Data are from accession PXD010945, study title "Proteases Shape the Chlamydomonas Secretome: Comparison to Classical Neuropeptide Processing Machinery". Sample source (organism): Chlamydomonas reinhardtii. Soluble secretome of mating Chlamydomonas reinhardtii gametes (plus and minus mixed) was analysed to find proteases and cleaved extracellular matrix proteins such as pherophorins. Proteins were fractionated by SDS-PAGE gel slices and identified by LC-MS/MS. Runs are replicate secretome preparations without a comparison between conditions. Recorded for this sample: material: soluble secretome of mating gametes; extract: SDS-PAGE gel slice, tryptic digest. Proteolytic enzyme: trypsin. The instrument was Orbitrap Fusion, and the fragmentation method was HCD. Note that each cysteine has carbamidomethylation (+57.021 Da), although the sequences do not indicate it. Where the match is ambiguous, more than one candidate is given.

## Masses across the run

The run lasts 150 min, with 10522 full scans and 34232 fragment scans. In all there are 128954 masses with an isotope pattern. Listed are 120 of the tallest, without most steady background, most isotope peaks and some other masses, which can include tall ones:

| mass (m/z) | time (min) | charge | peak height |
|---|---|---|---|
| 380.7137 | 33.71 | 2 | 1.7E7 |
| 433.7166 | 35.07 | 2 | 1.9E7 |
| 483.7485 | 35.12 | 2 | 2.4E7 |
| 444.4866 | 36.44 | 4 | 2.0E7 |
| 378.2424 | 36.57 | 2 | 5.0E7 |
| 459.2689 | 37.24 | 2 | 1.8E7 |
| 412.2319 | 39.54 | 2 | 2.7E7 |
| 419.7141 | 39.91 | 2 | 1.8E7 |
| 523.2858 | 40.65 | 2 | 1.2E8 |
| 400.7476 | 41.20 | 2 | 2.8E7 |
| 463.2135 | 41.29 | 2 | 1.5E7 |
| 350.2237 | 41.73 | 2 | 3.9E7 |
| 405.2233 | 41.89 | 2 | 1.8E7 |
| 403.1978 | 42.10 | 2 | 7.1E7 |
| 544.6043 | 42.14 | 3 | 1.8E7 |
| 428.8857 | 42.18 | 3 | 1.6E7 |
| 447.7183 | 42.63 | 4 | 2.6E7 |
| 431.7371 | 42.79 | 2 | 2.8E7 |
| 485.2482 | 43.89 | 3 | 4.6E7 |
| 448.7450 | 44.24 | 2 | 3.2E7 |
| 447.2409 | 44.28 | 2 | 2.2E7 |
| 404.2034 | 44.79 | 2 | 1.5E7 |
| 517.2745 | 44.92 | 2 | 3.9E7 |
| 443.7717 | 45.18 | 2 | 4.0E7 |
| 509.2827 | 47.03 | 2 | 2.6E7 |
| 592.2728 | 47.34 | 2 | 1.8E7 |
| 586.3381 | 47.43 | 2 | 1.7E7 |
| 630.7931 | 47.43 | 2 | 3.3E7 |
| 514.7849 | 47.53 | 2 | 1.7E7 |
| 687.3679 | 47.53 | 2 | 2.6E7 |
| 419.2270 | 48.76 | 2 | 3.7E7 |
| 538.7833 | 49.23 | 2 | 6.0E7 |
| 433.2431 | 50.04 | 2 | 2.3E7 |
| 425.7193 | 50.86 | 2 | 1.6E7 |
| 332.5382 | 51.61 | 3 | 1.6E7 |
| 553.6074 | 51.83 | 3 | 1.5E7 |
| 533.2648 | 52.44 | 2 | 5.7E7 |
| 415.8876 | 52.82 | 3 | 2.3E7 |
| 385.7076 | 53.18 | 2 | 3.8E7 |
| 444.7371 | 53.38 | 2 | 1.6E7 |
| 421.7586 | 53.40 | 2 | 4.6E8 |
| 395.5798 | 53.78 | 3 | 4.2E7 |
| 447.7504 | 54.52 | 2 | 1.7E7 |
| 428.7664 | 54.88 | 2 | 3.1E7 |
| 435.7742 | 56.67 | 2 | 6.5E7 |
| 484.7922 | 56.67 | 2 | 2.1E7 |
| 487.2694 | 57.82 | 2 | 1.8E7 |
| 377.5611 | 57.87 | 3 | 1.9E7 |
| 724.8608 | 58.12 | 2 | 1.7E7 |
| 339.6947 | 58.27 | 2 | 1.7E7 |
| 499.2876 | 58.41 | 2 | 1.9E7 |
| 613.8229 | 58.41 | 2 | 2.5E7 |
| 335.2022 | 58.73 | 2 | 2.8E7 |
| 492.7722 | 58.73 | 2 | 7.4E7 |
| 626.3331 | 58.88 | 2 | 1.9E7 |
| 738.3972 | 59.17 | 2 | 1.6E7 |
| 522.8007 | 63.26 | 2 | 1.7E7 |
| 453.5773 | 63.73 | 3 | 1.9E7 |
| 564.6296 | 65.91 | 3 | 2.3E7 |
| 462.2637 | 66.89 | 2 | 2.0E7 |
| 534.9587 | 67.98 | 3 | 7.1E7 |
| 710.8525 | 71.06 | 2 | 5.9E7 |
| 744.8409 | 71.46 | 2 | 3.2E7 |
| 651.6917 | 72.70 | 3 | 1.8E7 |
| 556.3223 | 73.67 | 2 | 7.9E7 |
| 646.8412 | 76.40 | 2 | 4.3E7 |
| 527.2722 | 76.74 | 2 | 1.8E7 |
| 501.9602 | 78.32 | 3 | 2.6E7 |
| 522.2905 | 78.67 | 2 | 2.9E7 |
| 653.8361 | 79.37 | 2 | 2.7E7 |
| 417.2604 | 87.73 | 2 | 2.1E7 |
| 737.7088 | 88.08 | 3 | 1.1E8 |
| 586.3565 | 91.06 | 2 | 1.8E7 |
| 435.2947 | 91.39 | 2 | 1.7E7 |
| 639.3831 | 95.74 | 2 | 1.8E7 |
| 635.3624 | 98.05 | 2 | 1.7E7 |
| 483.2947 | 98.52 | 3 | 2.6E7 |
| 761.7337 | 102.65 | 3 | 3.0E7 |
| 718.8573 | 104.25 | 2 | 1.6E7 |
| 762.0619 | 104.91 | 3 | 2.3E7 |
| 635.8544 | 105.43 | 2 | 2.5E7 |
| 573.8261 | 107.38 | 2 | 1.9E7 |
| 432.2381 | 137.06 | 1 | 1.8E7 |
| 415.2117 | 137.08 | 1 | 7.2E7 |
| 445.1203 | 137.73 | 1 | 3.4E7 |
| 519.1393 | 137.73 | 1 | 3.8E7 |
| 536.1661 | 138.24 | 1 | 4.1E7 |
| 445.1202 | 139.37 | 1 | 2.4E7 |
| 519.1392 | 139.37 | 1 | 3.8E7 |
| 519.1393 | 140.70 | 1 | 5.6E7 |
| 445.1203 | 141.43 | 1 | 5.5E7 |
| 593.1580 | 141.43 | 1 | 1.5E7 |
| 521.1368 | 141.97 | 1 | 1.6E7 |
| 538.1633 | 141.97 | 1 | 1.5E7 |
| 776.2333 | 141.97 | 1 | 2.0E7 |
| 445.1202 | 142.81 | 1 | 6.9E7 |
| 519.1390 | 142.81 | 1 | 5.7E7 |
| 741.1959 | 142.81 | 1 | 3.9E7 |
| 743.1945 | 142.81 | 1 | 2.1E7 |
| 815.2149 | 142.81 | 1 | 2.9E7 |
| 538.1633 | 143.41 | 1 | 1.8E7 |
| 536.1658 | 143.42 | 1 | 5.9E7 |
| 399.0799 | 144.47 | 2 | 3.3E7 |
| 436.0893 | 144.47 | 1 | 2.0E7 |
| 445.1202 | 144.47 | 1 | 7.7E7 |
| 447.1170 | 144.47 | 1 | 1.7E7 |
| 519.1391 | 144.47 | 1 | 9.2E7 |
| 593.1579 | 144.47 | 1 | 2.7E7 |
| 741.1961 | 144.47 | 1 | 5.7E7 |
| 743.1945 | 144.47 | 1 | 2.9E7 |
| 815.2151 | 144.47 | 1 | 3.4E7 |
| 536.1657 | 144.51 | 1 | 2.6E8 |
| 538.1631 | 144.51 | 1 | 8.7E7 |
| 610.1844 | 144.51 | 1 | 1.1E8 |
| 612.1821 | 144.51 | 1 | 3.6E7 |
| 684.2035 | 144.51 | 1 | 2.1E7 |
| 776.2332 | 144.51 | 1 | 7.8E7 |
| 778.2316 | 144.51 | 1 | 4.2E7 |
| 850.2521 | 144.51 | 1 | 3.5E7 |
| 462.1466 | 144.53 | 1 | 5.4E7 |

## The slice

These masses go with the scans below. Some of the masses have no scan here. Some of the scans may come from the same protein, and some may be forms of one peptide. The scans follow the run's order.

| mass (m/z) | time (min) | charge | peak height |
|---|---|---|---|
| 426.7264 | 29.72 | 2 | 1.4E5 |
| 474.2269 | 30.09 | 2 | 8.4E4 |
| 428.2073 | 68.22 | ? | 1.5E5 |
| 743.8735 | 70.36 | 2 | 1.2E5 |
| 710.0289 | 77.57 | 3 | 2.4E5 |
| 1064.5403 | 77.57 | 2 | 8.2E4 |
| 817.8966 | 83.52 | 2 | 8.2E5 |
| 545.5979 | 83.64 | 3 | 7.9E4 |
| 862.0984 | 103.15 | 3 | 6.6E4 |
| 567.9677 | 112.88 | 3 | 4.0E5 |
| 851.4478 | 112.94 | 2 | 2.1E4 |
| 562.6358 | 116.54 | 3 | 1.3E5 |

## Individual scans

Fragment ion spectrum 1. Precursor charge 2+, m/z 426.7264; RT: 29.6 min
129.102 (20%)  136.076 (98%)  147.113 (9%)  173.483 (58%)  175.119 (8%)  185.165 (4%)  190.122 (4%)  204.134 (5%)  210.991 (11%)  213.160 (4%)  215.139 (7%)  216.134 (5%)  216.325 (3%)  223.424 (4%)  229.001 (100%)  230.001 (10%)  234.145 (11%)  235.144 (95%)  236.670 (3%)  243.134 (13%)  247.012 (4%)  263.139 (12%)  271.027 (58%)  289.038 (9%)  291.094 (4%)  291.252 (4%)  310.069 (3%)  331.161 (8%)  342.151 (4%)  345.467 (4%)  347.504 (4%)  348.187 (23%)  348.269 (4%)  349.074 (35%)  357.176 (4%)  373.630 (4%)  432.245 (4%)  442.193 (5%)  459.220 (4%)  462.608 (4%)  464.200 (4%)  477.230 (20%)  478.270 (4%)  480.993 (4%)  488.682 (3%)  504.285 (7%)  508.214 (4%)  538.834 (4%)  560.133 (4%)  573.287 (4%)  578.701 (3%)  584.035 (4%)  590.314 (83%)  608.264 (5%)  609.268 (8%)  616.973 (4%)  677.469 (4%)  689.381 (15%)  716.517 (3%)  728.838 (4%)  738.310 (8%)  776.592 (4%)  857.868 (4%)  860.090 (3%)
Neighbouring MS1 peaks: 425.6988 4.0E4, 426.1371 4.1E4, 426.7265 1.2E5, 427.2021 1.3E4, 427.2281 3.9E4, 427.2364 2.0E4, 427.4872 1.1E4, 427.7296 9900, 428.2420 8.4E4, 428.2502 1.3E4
Ions assigned:
mz,ion
136.076,immonium Y
235.144,a2
590.314,y5
348.187,y3
477.230,y4
129.102,y1-H2O
689.381,y6
243.134,internal LE
263.139,b2
234.145,y2
147.113,y1
331.161,y3-NH3
215.139,internal LE-CO
216.134,y2-H2O
213.160,internal VL
573.287,y5-NH3
459.220,y4-H2O
185.165,internal VL-CO
357.176,internal LEN
Sequences that fit:
1) YVLENSK - secure, 99%
Protein: CobW/HypB/UreG nucleotide-binding domain-containing protein (CHLRE_09g407016v5, A0A2K3DFB7)

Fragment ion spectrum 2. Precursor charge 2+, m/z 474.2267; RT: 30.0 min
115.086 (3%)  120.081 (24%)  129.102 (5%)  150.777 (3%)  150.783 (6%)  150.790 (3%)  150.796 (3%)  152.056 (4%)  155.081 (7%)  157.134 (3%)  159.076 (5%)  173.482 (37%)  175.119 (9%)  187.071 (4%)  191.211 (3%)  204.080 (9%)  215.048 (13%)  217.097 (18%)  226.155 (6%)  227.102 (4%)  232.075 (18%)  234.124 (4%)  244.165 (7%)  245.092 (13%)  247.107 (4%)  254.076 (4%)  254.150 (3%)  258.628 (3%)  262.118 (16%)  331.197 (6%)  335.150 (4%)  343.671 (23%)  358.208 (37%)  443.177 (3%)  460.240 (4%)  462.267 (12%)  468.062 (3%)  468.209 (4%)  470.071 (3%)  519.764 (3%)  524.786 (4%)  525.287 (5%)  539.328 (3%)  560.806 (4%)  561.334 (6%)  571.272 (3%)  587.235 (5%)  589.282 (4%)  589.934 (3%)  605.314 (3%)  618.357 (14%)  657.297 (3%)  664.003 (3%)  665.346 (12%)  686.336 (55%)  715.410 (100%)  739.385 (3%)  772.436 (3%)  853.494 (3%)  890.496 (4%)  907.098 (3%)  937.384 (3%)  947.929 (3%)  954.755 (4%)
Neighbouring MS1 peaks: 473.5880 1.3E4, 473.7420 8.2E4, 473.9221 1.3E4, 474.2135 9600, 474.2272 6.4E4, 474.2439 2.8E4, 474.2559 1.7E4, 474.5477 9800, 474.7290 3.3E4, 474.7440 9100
Ions assigned:
mz,ion
686.336,y6
120.081,immonium F
343.671,y6^2+
262.118,b2
245.092,b2-NH3
244.165,y2
331.197,y3
226.155,y2-H2O
129.102,y1-H2O
460.240,y4
589.282,y5
234.124,a2
443.177,internal PEES
571.272,y5-H2O
Sequences that fit:
1) FNPEESPK - secure, 99%
Protein: Uncharacterized protein (CHLRE_12g511050v5, A8IKR9)
Probable second peptide in the scan: ACPGVISSR (2+), giving y1 175.119, b2 232.075, y4 462.267, y5 561.334, y6 618.357, y7 715.410

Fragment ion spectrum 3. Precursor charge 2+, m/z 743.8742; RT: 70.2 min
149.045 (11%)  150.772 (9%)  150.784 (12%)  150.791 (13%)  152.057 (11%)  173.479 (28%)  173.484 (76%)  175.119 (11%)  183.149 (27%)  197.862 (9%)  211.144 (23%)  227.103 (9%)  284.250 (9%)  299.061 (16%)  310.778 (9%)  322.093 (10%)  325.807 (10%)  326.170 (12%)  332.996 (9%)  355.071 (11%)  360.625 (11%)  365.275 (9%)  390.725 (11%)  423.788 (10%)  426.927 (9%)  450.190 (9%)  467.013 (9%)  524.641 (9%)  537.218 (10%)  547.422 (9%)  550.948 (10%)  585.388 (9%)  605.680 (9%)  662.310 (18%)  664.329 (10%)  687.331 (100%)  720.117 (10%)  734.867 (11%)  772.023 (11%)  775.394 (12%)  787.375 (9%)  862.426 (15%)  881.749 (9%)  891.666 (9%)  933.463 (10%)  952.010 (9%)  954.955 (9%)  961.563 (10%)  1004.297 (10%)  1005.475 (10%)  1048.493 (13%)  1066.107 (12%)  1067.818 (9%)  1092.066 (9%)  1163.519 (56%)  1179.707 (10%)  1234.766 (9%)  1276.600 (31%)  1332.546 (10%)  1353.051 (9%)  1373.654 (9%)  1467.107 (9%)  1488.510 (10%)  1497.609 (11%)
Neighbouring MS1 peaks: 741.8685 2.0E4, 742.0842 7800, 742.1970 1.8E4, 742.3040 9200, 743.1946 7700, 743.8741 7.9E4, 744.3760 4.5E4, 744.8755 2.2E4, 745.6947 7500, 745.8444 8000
Ions assigned:
mz,ion
687.331,y13^2+
1163.519,y11
1276.600,y12
183.149,a2
211.144,b2
662.310,y6
862.426,y8
1048.493,y10
326.170,internal PLD
775.394,y7
734.867,prec-H2O^2+
175.119,y1
933.463,y9
1373.654,y13
Sequences that fit:
1) IPLDDASLTDEAAR - secure, 99%
Protein: Uncharacterized protein (CHLRE_14g614600v5, A0A2K3CXI0)

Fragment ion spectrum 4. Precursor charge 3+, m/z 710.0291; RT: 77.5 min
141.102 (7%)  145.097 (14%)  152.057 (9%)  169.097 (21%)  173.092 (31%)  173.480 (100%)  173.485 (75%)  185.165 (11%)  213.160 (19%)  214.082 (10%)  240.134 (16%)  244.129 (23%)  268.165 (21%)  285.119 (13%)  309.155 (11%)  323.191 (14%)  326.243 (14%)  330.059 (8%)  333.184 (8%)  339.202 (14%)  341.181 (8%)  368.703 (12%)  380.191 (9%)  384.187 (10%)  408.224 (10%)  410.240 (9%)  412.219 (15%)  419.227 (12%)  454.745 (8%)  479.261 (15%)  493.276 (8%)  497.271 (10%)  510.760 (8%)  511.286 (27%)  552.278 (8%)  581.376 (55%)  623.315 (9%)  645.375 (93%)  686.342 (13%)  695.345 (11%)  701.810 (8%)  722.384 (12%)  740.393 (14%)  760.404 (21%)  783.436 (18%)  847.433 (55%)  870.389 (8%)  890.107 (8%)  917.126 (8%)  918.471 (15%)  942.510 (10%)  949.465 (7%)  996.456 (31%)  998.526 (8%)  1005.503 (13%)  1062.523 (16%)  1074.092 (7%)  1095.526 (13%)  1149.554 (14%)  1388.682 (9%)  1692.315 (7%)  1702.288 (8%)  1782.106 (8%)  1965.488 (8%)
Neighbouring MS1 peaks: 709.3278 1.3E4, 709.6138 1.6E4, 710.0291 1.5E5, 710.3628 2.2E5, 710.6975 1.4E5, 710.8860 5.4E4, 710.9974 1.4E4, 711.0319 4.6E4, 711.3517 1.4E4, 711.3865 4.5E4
Ions assigned:
mz,ion
645.375,y5
847.433,y7
581.376,y5-CH4SO
173.092,b2
511.286,b6
244.129,b3
760.404,y6
268.165,internal PAV
783.436,y7-CH4SO
240.134,internal AAP
1062.523,y10
918.471,y8
412.219,b5
1149.554,y11
339.202,internal APAV
740.393,b9
145.097,a2
323.191,y5^2+
1005.503,y9
722.384,b9-H2O
497.271,internal PAVASA
384.187,internal PAASG
1388.682,y14
998.526,y10-CH4SO
493.276,b6-H2O
341.181,b4
Sequences that fit:
1) TAAPAVASAPAASGSASDPLM[Oxidation]LR - secure, 98%
Protein: Uroporphyrinogen decarboxylase (CHLRE_11g467700v5, A8JC21)

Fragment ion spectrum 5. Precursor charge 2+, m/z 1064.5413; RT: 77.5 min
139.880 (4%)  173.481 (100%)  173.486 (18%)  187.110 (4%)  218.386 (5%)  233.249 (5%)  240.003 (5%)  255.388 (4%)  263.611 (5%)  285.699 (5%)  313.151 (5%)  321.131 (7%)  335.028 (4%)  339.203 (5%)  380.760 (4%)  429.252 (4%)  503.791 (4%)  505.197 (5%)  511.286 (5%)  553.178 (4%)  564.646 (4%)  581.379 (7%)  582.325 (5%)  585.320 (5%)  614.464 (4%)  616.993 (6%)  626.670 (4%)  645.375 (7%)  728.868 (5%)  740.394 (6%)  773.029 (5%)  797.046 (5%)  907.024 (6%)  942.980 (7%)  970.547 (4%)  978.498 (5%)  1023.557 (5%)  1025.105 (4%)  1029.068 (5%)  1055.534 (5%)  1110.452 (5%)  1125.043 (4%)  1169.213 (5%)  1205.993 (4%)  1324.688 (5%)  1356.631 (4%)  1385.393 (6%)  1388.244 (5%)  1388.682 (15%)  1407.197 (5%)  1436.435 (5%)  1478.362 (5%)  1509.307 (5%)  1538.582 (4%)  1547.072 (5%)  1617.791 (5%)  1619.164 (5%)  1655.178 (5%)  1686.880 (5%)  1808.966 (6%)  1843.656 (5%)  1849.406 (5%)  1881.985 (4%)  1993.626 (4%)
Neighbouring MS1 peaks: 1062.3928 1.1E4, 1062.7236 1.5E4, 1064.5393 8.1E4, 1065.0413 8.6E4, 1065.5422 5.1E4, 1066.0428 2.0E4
Same neutral mass as scan 4, at another charge and at about the same time. Recurring here: that scan's b6, b9, y5 and y14.
Ions assigned:
mz,ion
1388.682,y14
942.980,y20^2+
581.379,y5-CH4SO
645.375,y5
740.394,b9
1055.534,prec-H2O^2+
1617.791,y17
1324.688,y14-CH4SO
511.286,b6
978.498,y21^2+
582.325,b7
Sequences that fit:
1) TAAPAVASAPAASGSASDPLM[Oxidation]LR - probable, 85%
Protein: Uroporphyrinogen decarboxylase (CHLRE_11g467700v5, A8JC21)

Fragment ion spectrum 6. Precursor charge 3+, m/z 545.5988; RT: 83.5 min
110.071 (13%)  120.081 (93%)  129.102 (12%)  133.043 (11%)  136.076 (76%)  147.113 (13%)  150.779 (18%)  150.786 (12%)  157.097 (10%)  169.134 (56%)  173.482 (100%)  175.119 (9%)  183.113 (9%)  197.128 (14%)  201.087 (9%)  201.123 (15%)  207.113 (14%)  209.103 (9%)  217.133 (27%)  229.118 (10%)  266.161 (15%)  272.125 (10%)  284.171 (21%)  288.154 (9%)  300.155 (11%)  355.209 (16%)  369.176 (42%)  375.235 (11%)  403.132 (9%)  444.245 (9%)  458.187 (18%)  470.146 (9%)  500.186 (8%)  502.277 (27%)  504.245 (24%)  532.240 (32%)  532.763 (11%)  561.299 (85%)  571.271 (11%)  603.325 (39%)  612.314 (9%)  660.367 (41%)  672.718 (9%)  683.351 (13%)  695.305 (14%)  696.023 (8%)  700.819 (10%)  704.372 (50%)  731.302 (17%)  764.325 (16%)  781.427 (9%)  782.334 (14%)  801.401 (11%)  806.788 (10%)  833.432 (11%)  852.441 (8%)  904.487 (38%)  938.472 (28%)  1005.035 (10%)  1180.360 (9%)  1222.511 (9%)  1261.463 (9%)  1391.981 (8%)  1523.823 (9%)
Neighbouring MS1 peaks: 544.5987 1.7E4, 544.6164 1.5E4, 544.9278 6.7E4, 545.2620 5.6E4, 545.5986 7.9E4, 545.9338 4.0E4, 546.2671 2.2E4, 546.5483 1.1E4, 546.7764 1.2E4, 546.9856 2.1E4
Ions assigned:
mz,ion
120.081,immonium F
561.299,y5
660.367,y6
904.487,y8
731.302,b7
201.123,a2
133.043,immonium C(cam)
300.155,b3
375.235,y3
571.271,b6
532.763,y9^2+
229.118,b2
272.125,internal AEA
175.119,y1
Sequences that fit:
1) LDAEAACPFVGESLR - secure, 99%
Protein: Uroporphyrinogen decarboxylase (CHLRE_11g467700v5, A8JC21)
Probable second peptide in the scan: HFLDVAM[Oxidation]EIDPAEK (3+), giving y1 147.113, y4 444.245, b5 612.314, b6 683.351, y7 801.401

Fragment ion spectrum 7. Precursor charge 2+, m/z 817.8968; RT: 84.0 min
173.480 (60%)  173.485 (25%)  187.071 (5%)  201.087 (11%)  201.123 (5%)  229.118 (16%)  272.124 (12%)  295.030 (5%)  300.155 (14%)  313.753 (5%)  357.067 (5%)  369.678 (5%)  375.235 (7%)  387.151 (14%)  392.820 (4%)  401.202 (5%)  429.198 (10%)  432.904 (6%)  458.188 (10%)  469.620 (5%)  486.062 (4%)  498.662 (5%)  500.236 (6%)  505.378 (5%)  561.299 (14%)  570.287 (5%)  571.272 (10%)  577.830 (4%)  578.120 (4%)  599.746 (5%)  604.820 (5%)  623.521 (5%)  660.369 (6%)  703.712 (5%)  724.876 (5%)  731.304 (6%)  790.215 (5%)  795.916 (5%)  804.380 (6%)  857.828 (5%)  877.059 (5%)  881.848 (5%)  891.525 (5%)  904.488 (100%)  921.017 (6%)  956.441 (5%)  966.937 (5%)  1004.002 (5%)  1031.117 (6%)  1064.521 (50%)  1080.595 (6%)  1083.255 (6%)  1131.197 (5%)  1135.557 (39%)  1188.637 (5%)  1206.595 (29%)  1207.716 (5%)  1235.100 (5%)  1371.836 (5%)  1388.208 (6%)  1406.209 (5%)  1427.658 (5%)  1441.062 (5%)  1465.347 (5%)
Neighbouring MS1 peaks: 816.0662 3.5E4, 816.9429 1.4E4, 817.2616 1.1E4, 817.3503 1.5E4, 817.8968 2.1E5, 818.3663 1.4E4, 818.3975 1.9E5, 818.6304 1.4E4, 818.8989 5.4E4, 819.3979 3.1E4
Same neutral mass as scan 6, in a different charge state and at about the same time. The peaks in common include scan 6's b2, b3, b6, b7, y3, y5, y6 and y8.
Ions assigned:
mz,ion
904.488,y8
1064.521,y9
1135.557,y10
1206.595,y11
229.118,b2
561.299,y5
300.155,b3
387.151,internal DAEA
272.124,internal AEA
201.087,internal AE
429.198,b4
571.272,b6
375.235,y3
500.236,b5
731.304,b7
660.369,y6
401.202,a4
201.123,a2
187.071,internal DA
Sequences that fit:
1) LDAEAACPFVGESLR - secure, 99%
Protein: Uroporphyrinogen decarboxylase (CHLRE_11g467700v5, A8JC21)

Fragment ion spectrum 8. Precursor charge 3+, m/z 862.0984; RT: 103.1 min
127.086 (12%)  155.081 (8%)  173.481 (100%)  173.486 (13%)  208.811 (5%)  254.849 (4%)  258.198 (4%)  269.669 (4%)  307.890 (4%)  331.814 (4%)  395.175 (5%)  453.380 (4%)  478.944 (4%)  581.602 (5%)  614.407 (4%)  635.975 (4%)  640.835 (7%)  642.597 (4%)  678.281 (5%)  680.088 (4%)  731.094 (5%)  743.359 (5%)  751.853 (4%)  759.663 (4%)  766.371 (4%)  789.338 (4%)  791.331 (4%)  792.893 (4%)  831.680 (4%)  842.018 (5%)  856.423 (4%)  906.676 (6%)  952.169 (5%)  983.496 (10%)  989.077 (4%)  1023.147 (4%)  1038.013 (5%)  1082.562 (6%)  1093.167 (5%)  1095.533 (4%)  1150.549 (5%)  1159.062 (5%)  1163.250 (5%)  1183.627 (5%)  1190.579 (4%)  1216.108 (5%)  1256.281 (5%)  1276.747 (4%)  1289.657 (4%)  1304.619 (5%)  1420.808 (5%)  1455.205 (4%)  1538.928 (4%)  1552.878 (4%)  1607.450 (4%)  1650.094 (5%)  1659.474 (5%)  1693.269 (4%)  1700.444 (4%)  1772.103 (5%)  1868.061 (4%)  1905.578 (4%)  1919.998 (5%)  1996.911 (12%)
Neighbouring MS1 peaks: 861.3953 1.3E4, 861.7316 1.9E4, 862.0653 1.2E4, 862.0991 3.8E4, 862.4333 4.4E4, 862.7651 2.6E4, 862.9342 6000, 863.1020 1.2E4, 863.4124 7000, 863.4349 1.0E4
Ions assigned:
mz,ion
127.086,a2
983.496,y9
155.081,b2
640.835,y12^2+
1082.562,y10
743.359,b14-NH3^2+
1304.619,b12
1159.062,y21^2+
1150.549,y21-NH3^2+
1038.013,y19^2+
792.893,b15-NH3^2+
1190.579,b11
856.423,prec-NH3^3+
Sequences that fit:
1) GPIQNLDDHLSNPTVNNAFAFATK - probable, 90%
Protein: a variant or close relative of Chlorophyll a-b binding protein, chloroplastic (cabII-2, Q9AXF6)

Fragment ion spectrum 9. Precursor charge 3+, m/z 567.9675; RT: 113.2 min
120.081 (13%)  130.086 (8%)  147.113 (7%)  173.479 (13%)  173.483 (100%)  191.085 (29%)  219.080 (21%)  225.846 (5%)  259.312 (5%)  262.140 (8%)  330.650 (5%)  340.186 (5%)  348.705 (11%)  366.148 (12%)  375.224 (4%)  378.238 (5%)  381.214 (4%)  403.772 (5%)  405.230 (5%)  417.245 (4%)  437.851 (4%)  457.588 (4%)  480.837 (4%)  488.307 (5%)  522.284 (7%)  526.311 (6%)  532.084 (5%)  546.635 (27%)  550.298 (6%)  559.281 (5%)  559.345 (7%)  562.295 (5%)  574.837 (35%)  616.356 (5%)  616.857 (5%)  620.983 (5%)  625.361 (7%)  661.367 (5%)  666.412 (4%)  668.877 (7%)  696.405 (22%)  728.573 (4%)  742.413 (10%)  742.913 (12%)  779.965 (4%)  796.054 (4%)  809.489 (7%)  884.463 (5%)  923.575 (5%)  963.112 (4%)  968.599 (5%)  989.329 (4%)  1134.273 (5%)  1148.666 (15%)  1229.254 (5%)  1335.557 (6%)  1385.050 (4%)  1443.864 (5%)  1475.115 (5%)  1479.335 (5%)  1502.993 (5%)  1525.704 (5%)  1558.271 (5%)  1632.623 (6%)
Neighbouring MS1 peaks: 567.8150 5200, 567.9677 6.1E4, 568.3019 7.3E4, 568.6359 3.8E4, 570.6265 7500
Ions assigned:
mz,ion
574.837,y10^2+
191.085,a2
546.635,prec-CH4SO^3+
696.405,y6
219.080,b2
1148.666,y10
120.081,immonium F
742.913,y13^2+ 13C
366.148,b3
348.705,y6^2+
742.413,y13^2+
262.140,y2
130.086,y1-NH3
147.113,y1
559.345,y5
668.877,y12^2+
809.489,y7
625.361,y11^2+
526.311,y9^2+
616.857,y11-H2O^2+ 13C
488.307,y4
562.295,prec-NH3^3+
661.367,internal PEILHA
340.186,internal PEI
616.356,y11-H2O^2+
375.224,y3
Sequences that fit:
1) M[Oxidation]AFSTPEILHALLDK - secure, 99%
Protein: Uroporphyrinogen decarboxylase (CHLRE_11g467700v5, A8JC21)

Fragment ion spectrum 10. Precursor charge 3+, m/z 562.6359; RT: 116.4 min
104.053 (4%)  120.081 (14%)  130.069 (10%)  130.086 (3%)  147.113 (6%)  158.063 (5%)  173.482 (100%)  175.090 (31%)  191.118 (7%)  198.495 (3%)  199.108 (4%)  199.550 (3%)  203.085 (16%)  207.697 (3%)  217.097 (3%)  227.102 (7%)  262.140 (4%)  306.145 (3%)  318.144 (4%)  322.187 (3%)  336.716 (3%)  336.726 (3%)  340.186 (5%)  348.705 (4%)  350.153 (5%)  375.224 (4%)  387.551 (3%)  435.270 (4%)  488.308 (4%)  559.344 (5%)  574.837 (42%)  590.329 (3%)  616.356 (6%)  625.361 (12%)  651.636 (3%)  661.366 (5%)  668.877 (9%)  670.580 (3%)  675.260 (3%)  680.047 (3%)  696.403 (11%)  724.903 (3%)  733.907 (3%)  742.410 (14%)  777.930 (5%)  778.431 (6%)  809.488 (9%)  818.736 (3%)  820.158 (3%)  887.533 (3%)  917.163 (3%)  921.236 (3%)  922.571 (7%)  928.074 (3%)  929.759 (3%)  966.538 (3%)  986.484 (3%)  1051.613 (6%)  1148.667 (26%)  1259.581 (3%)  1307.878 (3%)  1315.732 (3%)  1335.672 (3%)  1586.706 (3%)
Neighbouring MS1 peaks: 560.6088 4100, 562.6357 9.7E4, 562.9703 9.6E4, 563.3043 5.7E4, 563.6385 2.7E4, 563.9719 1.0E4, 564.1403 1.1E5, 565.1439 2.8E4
Relative to scan 9, the neutral mass is about 15.99 Da lighter. Recurring here: that scan's y6, y6^2+, y7, y10, y10^2+, y11^2+, y12^2+ and y13^2+. Moved by the same mass: that scan's b2 to 203.085, b3 to 350.153.
Ions assigned:
mz,ion
574.837,y10^2+
175.090,a2
1148.667,y10
203.085,b2
742.410,y13^2+
120.081,immonium F
625.361,y11^2+
696.403,y6
809.488,y7
668.877,y12^2+
922.571,y8
227.102,internal PE
616.356,y11-H2O^2+
1051.613,y9
778.431,y14^2+ 13C
147.113,y1
661.366,internal PEILHA
340.186,internal PEI
777.930,y14^2+
559.344,y5
350.153,b3
199.108,internal TP
262.140,y2
104.053,immonium M
488.308,y4
348.705,y6^2+
435.270,internal ILHA
375.224,y3
322.187,internal LHA
306.145,internal AFS
590.329,internal PEILH
130.086,y1-NH3
Sequences that fit:
1) MAFSTPEILHALLDK - secure, 99%
Protein: Uroporphyrinogen decarboxylase (CHLRE_11g467700v5, A8JC21)

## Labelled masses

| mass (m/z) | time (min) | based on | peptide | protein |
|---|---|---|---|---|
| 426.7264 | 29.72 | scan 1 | YVLENSK | CobW/HypB/UreG nucleotide-binding domain-containing protein (A0A2K3DFB7) |
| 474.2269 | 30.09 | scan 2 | FNPEESPK | Uncharacterized protein (A8IKR9) |
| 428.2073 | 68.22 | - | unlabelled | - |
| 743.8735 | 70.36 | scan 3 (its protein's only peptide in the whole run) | IPLDDASLTDEAAR | Uncharacterized protein (A0A2K3CXI0) (rests on one peptide) |
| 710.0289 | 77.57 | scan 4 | TAAPAVASAPAASGSASDPLM[Oxidation]LR | Uroporphyrinogen decarboxylase (A8JC21) |
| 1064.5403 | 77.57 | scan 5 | TAAPAVASAPAASGSASDPLM[Oxidation]LR | Uroporphyrinogen decarboxylase (A8JC21) |
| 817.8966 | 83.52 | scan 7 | LDAEAACPFVGESLR | Uroporphyrinogen decarboxylase (A8JC21) |
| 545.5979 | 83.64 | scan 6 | LDAEAACPFVGESLR | Uroporphyrinogen decarboxylase (A8JC21) |
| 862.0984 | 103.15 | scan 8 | GPIQNLDDHLSNPTVNNAFAFATK | a variant or close relative of cabII-2 |
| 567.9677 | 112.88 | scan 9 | M[Oxidation]AFSTPEILHALLDK | Uroporphyrinogen decarboxylase (A8JC21) |
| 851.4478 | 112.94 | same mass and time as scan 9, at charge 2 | M[Oxidation]AFSTPEILHALLDK | Uroporphyrinogen decarboxylase (A8JC21) |
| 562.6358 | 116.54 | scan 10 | MAFSTPEILHALLDK | Uroporphyrinogen decarboxylase (A8JC21) |

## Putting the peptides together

- Scans 4, 5, 6, 7, 9 and 10: 3 peptides of Uroporphyrinogen decarboxylase (CHLRE_11g467700v5, A8JC21). These scans cover residues 30-52, 154-168 and 209-223 of its 390 residues.